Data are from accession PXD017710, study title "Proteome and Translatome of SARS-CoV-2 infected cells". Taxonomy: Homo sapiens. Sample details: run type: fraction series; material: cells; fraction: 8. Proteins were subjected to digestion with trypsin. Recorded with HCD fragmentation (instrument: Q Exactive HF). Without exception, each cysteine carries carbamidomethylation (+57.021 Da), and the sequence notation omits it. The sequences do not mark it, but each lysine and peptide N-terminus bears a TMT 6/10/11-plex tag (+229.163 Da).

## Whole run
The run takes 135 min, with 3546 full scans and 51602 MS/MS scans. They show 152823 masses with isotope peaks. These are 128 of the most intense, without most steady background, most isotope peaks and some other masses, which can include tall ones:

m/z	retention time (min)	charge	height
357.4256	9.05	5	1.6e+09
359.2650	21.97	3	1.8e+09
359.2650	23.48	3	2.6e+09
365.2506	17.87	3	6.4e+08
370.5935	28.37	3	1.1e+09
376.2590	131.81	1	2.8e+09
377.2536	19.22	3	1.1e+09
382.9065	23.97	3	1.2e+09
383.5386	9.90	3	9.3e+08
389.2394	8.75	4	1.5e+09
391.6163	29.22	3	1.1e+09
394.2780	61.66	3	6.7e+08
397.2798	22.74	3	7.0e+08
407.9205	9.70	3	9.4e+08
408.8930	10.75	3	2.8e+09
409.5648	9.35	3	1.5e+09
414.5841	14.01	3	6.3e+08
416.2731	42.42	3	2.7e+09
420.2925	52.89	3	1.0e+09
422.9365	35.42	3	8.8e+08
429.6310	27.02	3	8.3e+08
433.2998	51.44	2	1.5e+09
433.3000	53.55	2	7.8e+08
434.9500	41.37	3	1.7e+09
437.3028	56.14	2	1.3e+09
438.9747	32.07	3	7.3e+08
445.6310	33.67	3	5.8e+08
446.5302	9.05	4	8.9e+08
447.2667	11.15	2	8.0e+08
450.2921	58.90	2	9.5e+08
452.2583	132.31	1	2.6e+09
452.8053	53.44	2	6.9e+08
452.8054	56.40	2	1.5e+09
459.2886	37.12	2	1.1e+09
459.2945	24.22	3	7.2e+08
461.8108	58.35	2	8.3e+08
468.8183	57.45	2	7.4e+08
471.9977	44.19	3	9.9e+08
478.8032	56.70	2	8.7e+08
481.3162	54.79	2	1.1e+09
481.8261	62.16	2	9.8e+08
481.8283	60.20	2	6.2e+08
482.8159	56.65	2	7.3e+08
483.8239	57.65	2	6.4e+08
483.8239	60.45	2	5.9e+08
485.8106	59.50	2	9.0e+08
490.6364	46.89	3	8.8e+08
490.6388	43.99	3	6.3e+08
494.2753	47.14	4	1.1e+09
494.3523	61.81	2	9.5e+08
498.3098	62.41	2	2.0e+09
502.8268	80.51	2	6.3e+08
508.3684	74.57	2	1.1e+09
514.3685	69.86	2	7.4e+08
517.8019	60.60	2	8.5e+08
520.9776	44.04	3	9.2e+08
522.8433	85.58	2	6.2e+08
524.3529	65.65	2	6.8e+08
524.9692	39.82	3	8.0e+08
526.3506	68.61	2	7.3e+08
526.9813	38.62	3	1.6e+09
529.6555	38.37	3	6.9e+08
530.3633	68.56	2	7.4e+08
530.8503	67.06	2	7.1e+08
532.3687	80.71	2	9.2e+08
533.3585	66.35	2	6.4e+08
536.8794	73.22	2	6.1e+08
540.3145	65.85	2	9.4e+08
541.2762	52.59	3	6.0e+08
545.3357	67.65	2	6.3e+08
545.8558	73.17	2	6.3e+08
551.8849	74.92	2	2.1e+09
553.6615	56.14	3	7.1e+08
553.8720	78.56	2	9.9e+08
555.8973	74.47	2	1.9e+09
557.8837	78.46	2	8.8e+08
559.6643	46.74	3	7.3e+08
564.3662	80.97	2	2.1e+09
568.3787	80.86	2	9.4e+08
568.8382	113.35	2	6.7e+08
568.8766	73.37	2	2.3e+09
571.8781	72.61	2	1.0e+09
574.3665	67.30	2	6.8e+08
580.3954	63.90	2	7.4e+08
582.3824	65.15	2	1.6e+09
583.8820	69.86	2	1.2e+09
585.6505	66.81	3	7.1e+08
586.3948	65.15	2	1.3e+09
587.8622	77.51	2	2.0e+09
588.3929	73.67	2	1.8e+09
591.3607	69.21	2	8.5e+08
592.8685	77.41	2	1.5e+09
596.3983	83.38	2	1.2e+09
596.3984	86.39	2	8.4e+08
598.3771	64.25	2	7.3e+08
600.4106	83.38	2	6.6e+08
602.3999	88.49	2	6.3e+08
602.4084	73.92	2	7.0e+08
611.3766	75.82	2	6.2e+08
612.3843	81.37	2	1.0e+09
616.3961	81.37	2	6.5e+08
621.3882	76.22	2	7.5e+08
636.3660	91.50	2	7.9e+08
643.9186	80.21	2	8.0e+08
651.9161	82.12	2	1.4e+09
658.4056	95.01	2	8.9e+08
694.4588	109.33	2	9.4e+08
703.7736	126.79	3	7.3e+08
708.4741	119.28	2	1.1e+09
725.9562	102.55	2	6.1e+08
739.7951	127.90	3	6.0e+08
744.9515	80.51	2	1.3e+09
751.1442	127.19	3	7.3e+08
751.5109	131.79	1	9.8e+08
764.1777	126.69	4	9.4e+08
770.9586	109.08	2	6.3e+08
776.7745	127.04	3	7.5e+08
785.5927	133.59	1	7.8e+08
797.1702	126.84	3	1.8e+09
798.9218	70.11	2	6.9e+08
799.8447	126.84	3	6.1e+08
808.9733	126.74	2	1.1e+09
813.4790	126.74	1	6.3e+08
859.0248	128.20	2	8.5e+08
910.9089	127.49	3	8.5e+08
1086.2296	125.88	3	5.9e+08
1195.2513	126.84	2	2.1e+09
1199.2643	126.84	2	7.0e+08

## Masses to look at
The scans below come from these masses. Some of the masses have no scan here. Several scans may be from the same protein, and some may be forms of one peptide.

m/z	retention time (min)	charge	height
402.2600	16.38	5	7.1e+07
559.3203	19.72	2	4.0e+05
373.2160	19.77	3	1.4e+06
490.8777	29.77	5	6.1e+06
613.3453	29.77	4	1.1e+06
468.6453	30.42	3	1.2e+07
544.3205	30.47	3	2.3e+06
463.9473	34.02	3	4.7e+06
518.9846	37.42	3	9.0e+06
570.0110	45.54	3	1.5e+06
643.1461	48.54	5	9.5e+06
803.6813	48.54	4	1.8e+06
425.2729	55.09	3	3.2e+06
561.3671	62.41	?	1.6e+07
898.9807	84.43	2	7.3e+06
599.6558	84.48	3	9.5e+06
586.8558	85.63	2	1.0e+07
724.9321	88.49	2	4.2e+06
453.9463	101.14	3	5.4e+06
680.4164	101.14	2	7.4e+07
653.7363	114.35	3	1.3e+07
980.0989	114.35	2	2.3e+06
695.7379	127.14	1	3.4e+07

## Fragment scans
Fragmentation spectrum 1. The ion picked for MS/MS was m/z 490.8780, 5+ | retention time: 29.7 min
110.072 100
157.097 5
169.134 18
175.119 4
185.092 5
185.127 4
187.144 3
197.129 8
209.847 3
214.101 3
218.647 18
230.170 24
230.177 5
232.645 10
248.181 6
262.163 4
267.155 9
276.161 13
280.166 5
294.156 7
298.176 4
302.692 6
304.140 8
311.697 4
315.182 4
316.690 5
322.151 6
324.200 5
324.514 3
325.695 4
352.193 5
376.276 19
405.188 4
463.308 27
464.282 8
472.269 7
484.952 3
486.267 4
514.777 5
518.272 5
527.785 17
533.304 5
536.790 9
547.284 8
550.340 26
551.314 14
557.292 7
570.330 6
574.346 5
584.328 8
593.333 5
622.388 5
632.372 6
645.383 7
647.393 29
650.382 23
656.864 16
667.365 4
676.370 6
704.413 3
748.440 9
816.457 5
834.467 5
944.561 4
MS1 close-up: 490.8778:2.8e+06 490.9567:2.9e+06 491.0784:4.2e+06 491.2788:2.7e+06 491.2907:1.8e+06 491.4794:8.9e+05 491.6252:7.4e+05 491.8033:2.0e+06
Ions assigned:
* 110.072 = imm H
* 647.393 = y4
* 463.308 = y2
* 550.340 = y3
* 230.170 = cleaved tag
* 650.382 = b4
* 376.276 = y1
* 169.134 = int. VP-CO
* 527.785 = b8-H2O(2+)
* 551.314 = b3
* 276.161 = b3(2+)
* 232.645 = b2(2+)
* 267.155 = b3-H2O(2+)
* 536.790 = b8(2+)
* 748.440 = y5
* 584.328 = b9-H2O(2+)
* 464.282 = b2
* 304.140 = int. PSH-H2O
* 197.129 = int. VP
* 676.370 = b11-H2O(2+)
* 322.151 = int. PSH
* 632.372 = b4-H2O
* 533.304 = b3-H2O
* 157.097 = int. PS-CO
* 280.166 = int. LPS-H2O
* 324.200 = y4(2+)
* 316.690 = b4-H2O(2+)
* 622.388 = a4
* 834.467 = b6
* 816.457 = b6-H2O
* 185.092 = int. PS
* 593.333 = b9(2+)
* 518.272 = int. PSHPV
* 325.695 = b4(2+)
* 298.176 = int. LPS
* 944.561 = y7
* 486.267 = b7(2+)
* 324.514 = b7(3+)
Likeliest peptide: PHSVPSHTLPSHPVTPSSK, probability 0.99

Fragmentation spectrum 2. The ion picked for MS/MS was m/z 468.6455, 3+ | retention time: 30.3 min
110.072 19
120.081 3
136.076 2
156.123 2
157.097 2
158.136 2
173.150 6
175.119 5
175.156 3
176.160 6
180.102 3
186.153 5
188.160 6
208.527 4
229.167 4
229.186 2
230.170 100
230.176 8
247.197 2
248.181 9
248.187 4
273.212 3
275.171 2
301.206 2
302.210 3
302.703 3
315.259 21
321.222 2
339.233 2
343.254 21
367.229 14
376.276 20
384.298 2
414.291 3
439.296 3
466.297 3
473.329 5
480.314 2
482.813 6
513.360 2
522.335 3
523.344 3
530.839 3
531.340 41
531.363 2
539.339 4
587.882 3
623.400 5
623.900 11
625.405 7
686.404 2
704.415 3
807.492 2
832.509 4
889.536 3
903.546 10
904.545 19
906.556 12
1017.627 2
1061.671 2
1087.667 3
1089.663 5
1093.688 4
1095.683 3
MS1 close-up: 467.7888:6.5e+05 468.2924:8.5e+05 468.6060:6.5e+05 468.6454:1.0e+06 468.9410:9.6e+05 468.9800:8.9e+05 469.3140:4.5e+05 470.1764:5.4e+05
Ions assigned:
* 230.170 = cleaved tag
* 531.340 = y6(2+)
* 343.254 = b1
* 315.259 = a1
* 376.276 = y1
* 482.813 = y5(2+)
* 439.296 = y4(2+)
* 522.335 = y6-H2O(2+)
* 1061.671 = y6
* 686.404 = int. PSGSK
Likeliest peptide: LPSGSKK, probability 0.95

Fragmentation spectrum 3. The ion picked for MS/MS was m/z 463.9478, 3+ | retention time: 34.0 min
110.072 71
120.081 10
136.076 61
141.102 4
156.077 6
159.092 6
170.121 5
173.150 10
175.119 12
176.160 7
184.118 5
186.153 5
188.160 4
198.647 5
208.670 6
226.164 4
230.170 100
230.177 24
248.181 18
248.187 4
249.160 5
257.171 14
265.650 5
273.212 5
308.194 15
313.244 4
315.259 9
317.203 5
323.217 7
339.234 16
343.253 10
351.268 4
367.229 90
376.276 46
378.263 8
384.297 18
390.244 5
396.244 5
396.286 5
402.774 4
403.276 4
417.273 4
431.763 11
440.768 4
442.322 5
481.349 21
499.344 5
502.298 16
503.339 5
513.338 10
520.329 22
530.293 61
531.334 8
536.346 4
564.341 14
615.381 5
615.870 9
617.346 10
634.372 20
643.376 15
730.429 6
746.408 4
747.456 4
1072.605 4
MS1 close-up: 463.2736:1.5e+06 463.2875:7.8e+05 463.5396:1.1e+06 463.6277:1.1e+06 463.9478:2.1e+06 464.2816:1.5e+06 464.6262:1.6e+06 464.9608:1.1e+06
Ions assigned:
* 230.170 = cleaved tag
* 367.229 = b1
* 110.072 = imm H
* 530.293 = b2
* 136.076 = imm Y
* 376.276 = y1
* 520.329 = y3
* 634.372 = y4
* 339.234 = a1
* 502.298 = a2
* 643.376 = b3
* 617.346 = y4-NH3
* 730.429 = y5-NH3
* 615.381 = a3
* 184.118 = b1(2+)
* 265.650 = b2(2+)
* 747.456 = y5
Likeliest peptide: HYILNGSK, probability 0.99

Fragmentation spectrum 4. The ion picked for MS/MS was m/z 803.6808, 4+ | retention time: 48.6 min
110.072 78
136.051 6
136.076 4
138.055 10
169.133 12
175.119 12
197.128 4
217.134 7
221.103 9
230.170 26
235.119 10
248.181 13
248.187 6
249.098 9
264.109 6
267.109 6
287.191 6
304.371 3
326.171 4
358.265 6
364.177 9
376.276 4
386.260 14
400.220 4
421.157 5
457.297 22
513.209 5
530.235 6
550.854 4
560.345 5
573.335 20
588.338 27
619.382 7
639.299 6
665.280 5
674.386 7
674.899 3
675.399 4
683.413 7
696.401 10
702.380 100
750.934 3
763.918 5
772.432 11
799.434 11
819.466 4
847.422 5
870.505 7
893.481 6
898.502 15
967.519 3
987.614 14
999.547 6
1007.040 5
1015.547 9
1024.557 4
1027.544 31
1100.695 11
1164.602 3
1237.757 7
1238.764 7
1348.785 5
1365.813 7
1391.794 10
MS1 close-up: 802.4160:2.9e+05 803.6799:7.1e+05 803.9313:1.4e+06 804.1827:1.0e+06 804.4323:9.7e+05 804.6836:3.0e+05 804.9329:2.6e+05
Ions assigned:
* 702.380 = b5
* 110.072 = imm H
* 1027.544 = b8
* 588.338 = b4
* 230.170 = cleaved tag
* 457.297 = b3
* 573.335 = y5
* 898.502 = b7
* 386.260 = b2
* 987.614 = y7
* 175.119 = y1
* 169.133 = int. PV-CO
* 799.434 = b6
* 1100.695 = y8
* 235.119 = int. HP
* 1015.547 = y17-H2O(2+)
* 249.098 = int. EH-H2O
* 674.386 = a5
* 619.382 = y9(2+)
* 1238.764 = y9 iso1
* 870.505 = a7
* 1365.813 = y10
* 1237.757 = y9
* 683.413 = y10(2+)
* 530.235 = int. PFGGGN
* 893.481 = y15-H2O(2+)
* 287.191 = b1
* 999.547 = a8
* 358.265 = a2
* 267.109 = int. EH
* 560.345 = a4
* 847.422 = b15(2+)
* 1348.785 = y10-NH3
* 550.854 = y8(2+)
* 197.128 = int. PV
* 1024.557 = y17(2+)
* 326.171 = int. PVE
* 675.399 = y10-NH3(2+) iso1
* 967.519 = y16-NH3(2+)
* 1164.602 = b9
* 750.934 = y11-H2O(2+)
* 674.899 = y10-NH3(2+)
Likeliest peptide: GVAMNPVEHPFGGGNH[Oxidation]QHIGKPSTIR, probability 0.85 or GVAMNPVEHP[Oxidation]FGGGNHQHIGKPSTIR, probability 0.10

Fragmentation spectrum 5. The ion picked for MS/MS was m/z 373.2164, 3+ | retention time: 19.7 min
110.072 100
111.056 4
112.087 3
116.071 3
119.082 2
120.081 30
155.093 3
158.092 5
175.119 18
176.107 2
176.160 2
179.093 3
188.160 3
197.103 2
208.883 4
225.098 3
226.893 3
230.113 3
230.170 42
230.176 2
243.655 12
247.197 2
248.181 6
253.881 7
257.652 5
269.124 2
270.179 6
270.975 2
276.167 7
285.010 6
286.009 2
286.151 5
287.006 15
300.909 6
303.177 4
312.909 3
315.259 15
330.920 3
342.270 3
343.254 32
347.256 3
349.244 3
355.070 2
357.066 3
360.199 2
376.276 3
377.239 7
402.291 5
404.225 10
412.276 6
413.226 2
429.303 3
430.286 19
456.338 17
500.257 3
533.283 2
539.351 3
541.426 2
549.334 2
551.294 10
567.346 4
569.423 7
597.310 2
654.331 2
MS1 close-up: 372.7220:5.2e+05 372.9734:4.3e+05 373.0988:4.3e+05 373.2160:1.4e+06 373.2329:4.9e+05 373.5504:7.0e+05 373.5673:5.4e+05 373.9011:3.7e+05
Ions assigned:
* 110.072 = imm H
* 230.170 = cleaved tag
* 343.254 = b1
* 120.081 = imm F
* 430.286 = b2
* 175.119 = y1
* 315.259 = a1
* 404.225 = y3
* 551.294 = y4
* 412.276 = b2-H2O
* 158.092 = y1-NH3
* 402.291 = a2
* 286.151 = y2-NH3
* 303.177 = y2
* 567.346 = b3
* 225.098 = int. SH
* 230.113 = int. TQ
* 112.087 = imm R-NH3
* 539.351 = a3
* 533.283 = y4-H2O
* 197.103 = int. SH-CO
* 549.334 = b3-H2O
Likeliest peptide: ISHFTQR, probability 0.99
Probable second peptide in the scan: LLIHQGPSHTR, 4+, precursor 372.72. Ions: y2 276.167, y3 413.226, b2 456.338, y4 500.257, b3 569.423, y5 597.310, y6 654.331

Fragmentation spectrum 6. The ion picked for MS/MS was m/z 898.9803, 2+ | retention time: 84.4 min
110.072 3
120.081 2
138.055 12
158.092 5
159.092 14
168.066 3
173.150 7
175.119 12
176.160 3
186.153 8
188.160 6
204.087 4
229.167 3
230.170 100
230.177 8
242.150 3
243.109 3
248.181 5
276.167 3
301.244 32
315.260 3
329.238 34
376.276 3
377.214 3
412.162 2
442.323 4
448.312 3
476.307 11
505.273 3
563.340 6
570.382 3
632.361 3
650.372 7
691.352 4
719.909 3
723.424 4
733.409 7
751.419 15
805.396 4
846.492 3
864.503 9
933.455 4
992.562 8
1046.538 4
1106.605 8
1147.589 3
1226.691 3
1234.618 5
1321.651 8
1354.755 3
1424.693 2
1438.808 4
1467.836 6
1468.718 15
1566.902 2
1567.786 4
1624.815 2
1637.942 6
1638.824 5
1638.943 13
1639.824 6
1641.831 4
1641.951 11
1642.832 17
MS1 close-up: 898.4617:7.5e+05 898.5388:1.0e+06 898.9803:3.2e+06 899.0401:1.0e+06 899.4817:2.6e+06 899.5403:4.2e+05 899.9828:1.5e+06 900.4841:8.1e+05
Ions assigned:
* 230.170 = cleaved tag
* 329.238 = b1
* 301.244 = a1
* 1468.718 = y12
* 751.419 = b5
* 159.092 = imm W
* 175.119 = y1
* 476.307 = b2
* 864.503 = b6
* 1106.605 = b8
* 1321.651 = y11
* 992.562 = b7
* 650.372 = b4
* 733.409 = b5-H2O
* 563.340 = b3
* 1234.618 = y10
* 158.092 = y1-NH3
* 691.352 = y5
* 1046.538 = y8
* 805.396 = y6
* 723.424 = a5
* 933.455 = y7
* 632.361 = b4-H2O
* 276.167 = y2
* 377.214 = y3
* 448.312 = a2
* 846.492 = b6-H2O
* 1147.589 = y9
* 505.273 = y4
* 243.109 = int. QN
* 242.150 = int. LQ
* 120.081 = imm F
Likeliest peptide: VFSSTLQNWQTTR, probability 0.99

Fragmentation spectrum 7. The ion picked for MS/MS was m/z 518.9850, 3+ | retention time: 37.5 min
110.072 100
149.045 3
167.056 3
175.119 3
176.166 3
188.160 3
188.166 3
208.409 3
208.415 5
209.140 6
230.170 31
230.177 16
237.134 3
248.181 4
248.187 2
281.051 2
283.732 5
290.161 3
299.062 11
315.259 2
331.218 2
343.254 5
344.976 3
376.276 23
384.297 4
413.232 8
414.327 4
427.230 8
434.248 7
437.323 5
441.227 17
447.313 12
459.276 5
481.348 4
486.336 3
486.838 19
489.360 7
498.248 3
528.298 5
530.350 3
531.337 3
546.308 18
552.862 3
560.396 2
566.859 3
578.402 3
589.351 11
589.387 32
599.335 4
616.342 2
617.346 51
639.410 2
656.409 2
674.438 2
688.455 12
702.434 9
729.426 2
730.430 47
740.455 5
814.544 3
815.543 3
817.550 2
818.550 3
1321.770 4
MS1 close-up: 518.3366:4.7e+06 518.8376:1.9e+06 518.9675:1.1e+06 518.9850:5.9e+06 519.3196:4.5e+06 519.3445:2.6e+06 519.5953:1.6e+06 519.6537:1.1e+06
Ions assigned:
* 110.072 = imm H
* 617.346 = b5
* 730.430 = b6
* 589.387 = y4
* 230.170 = cleaved tag
* 376.276 = y1
* 546.308 = b4
* 447.313 = y2
* 688.455 = y5
* 589.351 = a5
* 702.434 = a6
* 434.248 = b7(2+)
* 209.140 = int. HV-CO
* 528.298 = b4-H2O
* 459.276 = b3
* 599.335 = b5-H2O
* 237.134 = int. HV
* 331.218 = b1
Likeliest peptide: TGASALHVAAAK, probability 0.99

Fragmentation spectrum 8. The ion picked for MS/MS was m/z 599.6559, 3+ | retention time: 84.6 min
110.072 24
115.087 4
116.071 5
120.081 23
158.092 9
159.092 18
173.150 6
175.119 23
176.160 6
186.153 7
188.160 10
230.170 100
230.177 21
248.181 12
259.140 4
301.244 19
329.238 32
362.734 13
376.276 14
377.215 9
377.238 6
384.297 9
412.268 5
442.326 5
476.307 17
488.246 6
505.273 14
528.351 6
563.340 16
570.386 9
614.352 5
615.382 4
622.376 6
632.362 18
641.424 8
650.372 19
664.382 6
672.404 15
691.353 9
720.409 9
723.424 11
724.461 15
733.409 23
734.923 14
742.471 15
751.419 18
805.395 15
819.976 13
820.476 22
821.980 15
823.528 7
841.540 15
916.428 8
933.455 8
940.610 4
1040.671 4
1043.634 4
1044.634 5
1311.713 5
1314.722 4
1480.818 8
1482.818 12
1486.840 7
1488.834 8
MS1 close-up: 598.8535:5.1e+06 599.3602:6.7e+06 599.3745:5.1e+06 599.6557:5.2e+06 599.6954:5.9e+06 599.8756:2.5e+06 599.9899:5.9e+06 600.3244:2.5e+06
Same neutral mass as scan 6, at another charge and at about the same time. Shared peaks include that scan's b4, b5, y1, y3, y4, y5, y6 and y7.
Ions assigned:
* 230.170 = cleaved tag
* 329.238 = b1
* 733.409 = b5-H2O
* 120.081 = imm F
* 175.119 = y1
* 650.372 = b4
* 301.244 = a1
* 159.092 = imm W
* 632.362 = b4-H2O
* 751.419 = b5
* 476.307 = b2
* 563.340 = b3
* 805.395 = y6
* 505.273 = y4
* 723.424 = a5
* 377.215 = y3
* 691.353 = y5
* 158.092 = y1-NH3
* 933.455 = y7
* 916.428 = y7-NH3
* 622.376 = a4
* 488.246 = y4-NH3
* 259.140 = y2-NH3
Likeliest peptide: VFSSTLQNWQTTR, probability 0.99

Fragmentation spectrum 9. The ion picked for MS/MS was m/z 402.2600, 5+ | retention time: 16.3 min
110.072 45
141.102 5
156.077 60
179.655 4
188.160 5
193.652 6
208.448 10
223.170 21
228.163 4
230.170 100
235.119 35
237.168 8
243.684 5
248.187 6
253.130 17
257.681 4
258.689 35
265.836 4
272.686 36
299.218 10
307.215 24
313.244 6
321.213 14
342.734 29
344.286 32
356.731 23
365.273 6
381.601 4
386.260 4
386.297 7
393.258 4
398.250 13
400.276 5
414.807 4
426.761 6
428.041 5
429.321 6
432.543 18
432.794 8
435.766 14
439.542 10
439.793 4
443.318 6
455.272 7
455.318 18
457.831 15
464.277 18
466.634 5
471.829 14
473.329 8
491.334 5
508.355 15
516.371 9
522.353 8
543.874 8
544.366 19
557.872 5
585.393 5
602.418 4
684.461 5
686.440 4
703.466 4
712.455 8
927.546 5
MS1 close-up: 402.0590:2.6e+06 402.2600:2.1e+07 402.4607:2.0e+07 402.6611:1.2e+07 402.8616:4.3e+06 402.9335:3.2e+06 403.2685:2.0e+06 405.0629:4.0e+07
Ions assigned: no assignments
Likeliest peptide: unknown

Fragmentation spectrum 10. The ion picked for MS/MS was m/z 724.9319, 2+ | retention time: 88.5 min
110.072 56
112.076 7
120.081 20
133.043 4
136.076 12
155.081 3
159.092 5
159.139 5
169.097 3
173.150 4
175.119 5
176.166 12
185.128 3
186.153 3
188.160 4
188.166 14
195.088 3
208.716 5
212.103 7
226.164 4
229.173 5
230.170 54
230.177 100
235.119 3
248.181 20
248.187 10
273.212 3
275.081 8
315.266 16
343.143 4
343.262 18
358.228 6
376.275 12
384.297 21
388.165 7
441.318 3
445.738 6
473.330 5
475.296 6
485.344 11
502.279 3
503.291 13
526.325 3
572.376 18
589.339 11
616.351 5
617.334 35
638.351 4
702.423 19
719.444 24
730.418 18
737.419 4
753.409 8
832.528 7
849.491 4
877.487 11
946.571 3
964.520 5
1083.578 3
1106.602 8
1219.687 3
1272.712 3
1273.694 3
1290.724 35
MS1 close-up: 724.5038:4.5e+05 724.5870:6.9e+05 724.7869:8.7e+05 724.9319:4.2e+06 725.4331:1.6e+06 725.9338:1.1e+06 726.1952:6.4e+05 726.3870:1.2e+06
Ions assigned:
* 230.170 = cleaved tag
* 617.334 = b3
* 719.444 = y4
* 702.423 = y4-NH3
* 730.418 = b4
* 503.291 = b2
* 376.275 = y1
* 589.339 = a3
* 832.528 = y5
* 475.296 = a2
* 133.043 = imm C(cam)
* 946.571 = y6
Likeliest peptide: CINIIETK, probability 0.30 or anything else, probability 0.70

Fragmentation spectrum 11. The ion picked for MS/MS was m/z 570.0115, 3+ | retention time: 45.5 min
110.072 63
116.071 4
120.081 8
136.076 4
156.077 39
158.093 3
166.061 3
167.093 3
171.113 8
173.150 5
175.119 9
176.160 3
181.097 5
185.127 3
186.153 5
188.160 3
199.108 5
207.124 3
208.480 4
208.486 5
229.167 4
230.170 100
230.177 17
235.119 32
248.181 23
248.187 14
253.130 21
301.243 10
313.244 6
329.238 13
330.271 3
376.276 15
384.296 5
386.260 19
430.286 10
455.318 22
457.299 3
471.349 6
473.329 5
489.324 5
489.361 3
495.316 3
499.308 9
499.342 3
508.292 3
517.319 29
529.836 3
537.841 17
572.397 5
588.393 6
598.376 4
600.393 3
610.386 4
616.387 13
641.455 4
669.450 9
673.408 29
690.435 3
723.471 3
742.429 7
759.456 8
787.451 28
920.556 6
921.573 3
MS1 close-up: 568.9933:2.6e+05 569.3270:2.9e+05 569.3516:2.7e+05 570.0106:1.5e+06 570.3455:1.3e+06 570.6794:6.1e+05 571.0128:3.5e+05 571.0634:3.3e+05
Ions assigned:
* 230.170 = cleaved tag
* 110.072 = imm H
* 156.077 = y1
* 235.119 = y2-H2O
* 673.408 = b5
* 517.319 = b3
* 787.451 = b6
* 253.130 = y2
* 616.387 = b4
* 329.238 = b1
* 430.286 = b2
* 301.243 = a1
* 499.308 = b3-H2O
* 669.450 = int. PTIK
* 759.456 = a6
* 588.393 = a4
* 489.324 = a3
* 572.397 = int. TIK
* 610.386 = y3
* 598.376 = b4-H2O
* 921.573 = y6
* 723.471 = y4
Likeliest peptide: VTSVGNPTIKPH, probability 0.99

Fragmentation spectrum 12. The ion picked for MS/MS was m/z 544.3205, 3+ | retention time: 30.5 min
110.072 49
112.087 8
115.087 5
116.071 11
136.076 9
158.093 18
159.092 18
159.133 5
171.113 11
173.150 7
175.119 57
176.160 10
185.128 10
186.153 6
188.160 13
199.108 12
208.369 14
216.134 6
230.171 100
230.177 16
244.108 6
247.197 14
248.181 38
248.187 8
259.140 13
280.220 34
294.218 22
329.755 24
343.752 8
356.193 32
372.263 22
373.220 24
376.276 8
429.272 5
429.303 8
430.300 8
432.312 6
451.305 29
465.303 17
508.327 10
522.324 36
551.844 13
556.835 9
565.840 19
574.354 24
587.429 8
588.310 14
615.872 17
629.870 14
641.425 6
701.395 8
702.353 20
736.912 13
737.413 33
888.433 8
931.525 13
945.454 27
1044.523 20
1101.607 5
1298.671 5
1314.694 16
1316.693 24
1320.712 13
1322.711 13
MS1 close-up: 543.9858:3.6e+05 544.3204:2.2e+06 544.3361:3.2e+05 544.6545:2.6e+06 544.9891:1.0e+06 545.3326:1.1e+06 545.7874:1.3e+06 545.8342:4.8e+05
Ions assigned:
* 230.171 = cleaved tag
* 175.119 = y1
* 522.324 = b5(2+)
* 356.193 = y3-NH3
* 945.454 = y8
* 373.220 = y3
* 294.218 = b1(2+)
* 372.263 = b3(2+)
* 1044.523 = y9
* 702.353 = y6
* 565.840 = b6(2+)
* 159.092 = imm W
* 158.093 = y1-NH3
* 465.303 = b4(2+)
* 629.870 = b7(2+)
* 588.310 = y5
* 259.140 = y2-NH3
* 556.835 = b6-H2O(2+)
* 587.429 = b1
* 888.433 = y7
* 343.752 = b2(2+)
* 112.087 = imm R-NH3
Likeliest peptide: KVGWNSQPTR, probability 0.99

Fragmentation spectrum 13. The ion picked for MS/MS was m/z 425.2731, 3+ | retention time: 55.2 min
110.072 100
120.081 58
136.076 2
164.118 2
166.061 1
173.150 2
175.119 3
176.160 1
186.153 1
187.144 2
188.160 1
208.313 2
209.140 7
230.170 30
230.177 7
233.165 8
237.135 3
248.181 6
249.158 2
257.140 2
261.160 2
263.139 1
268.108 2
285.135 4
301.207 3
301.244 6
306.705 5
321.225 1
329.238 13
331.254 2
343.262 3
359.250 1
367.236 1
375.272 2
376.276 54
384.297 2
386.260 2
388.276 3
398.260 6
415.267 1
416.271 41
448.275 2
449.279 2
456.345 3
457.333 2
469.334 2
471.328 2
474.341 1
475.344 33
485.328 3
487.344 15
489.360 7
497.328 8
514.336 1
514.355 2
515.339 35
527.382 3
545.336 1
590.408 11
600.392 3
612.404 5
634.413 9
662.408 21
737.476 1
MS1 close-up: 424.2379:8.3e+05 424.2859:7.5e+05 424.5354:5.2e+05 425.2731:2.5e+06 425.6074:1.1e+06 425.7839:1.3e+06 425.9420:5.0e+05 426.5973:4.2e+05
Ions assigned:
* 110.072 = imm H
* 120.081 = imm F
* 376.276 = y1
* 416.271 = b2
* 515.339 = b3
* 475.344 = y2
* 230.170 = cleaved tag
* 662.408 = b4
* 487.344 = a3
* 329.238 = b1
* 634.413 = a4
* 497.328 = b3-H2O
* 209.140 = int. HV-CO
* 301.244 = a1
* 398.260 = b2-H2O
* 612.404 = y3
* 306.705 = y3(2+)
* 285.135 = int. FH
* 237.135 = int. HV
* 388.276 = a2
* 457.333 = y2-H2O
* 257.140 = int. FH-CO
* 359.250 = y1-NH3
Likeliest peptide: VSVFHVK, probability 0.99

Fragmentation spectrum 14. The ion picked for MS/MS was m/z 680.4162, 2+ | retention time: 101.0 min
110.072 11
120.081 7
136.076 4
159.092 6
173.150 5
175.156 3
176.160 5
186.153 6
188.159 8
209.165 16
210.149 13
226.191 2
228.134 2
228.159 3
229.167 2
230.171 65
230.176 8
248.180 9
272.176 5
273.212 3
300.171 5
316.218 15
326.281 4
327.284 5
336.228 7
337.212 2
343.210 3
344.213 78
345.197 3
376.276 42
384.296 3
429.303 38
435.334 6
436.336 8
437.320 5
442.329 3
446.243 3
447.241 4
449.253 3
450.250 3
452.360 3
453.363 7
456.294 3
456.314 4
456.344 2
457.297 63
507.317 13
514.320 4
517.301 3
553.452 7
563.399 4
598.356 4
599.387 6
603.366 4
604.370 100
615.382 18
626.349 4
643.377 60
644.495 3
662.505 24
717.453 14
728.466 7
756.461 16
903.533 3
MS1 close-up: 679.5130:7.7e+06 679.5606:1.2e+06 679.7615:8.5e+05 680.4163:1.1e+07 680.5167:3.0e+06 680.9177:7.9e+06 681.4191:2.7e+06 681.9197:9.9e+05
Ions assigned:
* 604.370 = y3
* 344.213 = b1
* 230.171 = cleaved tag
* 457.297 = b2
* 643.377 = b3
* 376.276 = y1
* 429.303 = a2
* 615.382 = a3
* 756.461 = b4
* 316.218 = a1
* 717.453 = y4
* 507.317 = y2
* 728.466 = a4
* 159.092 = imm W
* 300.171 = int. IW
* 272.176 = int. IW-CO
* 626.349 = b3-NH3
* 903.533 = y5
Likeliest peptide: NIWIPMK, probability 0.99

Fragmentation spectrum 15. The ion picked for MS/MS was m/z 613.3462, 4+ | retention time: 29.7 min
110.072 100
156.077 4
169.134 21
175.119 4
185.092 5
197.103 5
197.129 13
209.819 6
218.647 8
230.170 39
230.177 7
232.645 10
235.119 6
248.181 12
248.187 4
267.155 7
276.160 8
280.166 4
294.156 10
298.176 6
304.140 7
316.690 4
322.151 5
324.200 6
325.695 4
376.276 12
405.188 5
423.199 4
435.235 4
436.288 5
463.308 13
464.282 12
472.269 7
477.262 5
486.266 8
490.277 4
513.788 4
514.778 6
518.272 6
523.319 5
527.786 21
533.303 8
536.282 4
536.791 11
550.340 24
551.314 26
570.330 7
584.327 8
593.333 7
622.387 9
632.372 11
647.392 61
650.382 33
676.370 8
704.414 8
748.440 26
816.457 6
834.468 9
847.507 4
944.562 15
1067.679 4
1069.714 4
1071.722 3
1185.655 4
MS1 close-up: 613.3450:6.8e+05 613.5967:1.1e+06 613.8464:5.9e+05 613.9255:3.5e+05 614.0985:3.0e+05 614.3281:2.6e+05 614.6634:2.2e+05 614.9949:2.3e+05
The same neutral mass as scan 1, in a different charge state and at about the same time. Recurring here: scan 1's b9(2+), y1, y2, y3, y4, y4(2+), y5 and y7.
Ions assigned:
* 110.072 = imm H
* 647.392 = y4
* 230.170 = cleaved tag
* 650.382 = b4
* 551.314 = b3
* 748.440 = y5
* 550.340 = y3
* 527.786 = b8-H2O(2+)
* 169.134 = int. VP-CO
* 944.562 = y7
* 463.308 = y2
* 197.129 = int. VP
* 376.276 = y1
* 464.282 = b2
* 536.791 = b8(2+)
* 632.372 = b4-H2O
* 232.645 = b2(2+)
* 834.468 = b6
* 622.387 = a4
* 486.266 = b7(2+)
* 676.370 = b11-H2O(2+)
* 584.327 = b9-H2O(2+)
* 533.303 = b3-H2O
* 276.160 = b3(2+)
* 593.333 = b9(2+)
* 267.155 = b3-H2O(2+)
* 304.140 = int. PSH-H2O
* 298.176 = int. LPS
* 816.457 = b6-H2O
* 518.272 = int. PSHPV
* 324.200 = y4(2+)
* 235.119 = int. HP
* 322.151 = int. PSH
* 477.262 = b7-H2O(2+)
* 523.319 = a3
* 185.092 = int. PS
* 436.288 = a2
* 280.166 = int. LPS-H2O
* 325.695 = b4(2+)
* 1185.655 = b9
* 316.690 = b4-H2O(2+)
* 435.235 = int. LPSH
* 423.199 = int. PSHT
* 847.507 = y6
* 536.282 = int. PSHTL
Likeliest peptide: PHSVPSHTLPSHPVTPSSK, probability 0.99

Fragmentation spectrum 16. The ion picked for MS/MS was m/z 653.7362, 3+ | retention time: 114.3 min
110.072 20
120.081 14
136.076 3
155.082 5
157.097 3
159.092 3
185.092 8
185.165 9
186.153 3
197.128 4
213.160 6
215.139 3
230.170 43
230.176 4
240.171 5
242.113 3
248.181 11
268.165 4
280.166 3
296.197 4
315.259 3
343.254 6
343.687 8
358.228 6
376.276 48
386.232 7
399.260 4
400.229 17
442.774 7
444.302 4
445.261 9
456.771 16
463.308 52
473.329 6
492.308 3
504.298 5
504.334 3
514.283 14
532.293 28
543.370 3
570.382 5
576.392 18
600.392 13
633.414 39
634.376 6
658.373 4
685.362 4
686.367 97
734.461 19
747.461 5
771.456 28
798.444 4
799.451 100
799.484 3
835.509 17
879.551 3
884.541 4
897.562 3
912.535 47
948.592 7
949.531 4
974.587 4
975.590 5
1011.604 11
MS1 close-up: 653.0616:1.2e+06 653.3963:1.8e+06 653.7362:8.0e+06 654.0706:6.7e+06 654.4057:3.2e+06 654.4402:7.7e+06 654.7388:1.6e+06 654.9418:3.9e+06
Ions assigned:
* 799.451 = b7
* 686.367 = b6
* 463.308 = y2
* 376.276 = y1
* 912.535 = b8
* 230.170 = cleaved tag
* 633.414 = y4
* 771.456 = a7
* 532.293 = b4
* 734.461 = y5
* 576.392 = y3
* 835.509 = y6
* 514.283 = b4-H2O
* 1011.604 = b9
* 185.165 = int. LV-CO
* 445.261 = b3
* 185.092 = int. SP
* 948.592 = y7
* 358.228 = b2
* 213.160 = int. LV
* 155.082 = int. PG
* 504.298 = a4
* 268.165 = int. PGI
* 884.541 = a8
* 658.373 = a6
* 197.128 = int. LT-H2O
* 242.113 = int. SPG
* 157.097 = int. SP-CO
* 215.139 = int. LT
Likeliest peptide: GASSPGILVLTTGLSK, probability 0.99

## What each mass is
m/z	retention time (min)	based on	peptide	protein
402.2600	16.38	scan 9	unlabelled	-
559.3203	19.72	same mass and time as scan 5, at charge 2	ISHFTQR	ELL
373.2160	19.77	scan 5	ISHFTQR	ELL
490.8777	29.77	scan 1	PHSVPSHTLPSHPVTPSSK	ARHGEF7
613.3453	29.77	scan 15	PHSVPSHTLPSHPVTPSSK	ARHGEF7
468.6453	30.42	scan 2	LPSGSKK	RPL8
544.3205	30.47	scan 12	KVGWNSQPTR	ACAD8
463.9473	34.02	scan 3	HYILNGSK	ACAD8 (or a close relative)
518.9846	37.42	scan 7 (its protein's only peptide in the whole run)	TGASALHVAAAK	PPP1R12C (rests on one peptide)
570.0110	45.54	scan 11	VTSVGNPTIKPH	ARHGEF7
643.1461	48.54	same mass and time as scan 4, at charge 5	GVAMNPVEHPFGGGNH[Oxidation]QHIGKPSTIR (site uncertain)	RPL8
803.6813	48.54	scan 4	GVAMNPVEHPFGGGNH[Oxidation]QHIGKPSTIR (site uncertain)	RPL8
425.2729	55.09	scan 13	VSVFHVK	ELL
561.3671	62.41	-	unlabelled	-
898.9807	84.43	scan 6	VFSSTLQNWQTTR	XPOT
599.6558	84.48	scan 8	VFSSTLQNWQTTR	XPOT
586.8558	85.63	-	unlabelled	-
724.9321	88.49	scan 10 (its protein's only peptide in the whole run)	CINIIETK (only a guess)	OPHN1, if the peptide is right (rests on one peptide)
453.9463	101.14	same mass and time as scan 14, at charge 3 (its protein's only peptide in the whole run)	NIWIPMK	ATP5MJ (rests on one peptide)
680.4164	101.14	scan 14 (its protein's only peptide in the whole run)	NIWIPMK	ATP5MJ (rests on one peptide)
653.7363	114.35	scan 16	GASSPGILVLTTGLSK	ARHGEF7
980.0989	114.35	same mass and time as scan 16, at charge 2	GASSPGILVLTTGLSK	ARHGEF7
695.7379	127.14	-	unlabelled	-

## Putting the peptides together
- Scans 1, 11, 15 and 16: 3 peptides of Rho guanine nucleotide exchange factor 7 (ARHGEF7, Q14155). These scans cover residues 390-405 and 579-607 of its 803 residues.
- Scans 2 and 4: 2 peptides of Large ribosomal subunit protein uL2 (RPL8, P62917). These scans cover residues 150-156 and 201-226 of its 257 residues.
- Scans 3 and 12: 2 peptides of Isobutyryl-CoA dehydrogenase, mitochondrial (ACAD8, Q9UKU7). These scans cover residues 182-189 and 235-244 of its 415 residues. 1 of the peptides could also come from a close relative.
- Scans 5 and 13: 2 peptides of RNA polymerase II elongation factor ELL (ELL, P55199). These scans cover residues 23-29 and 341-347 of its 621 residues.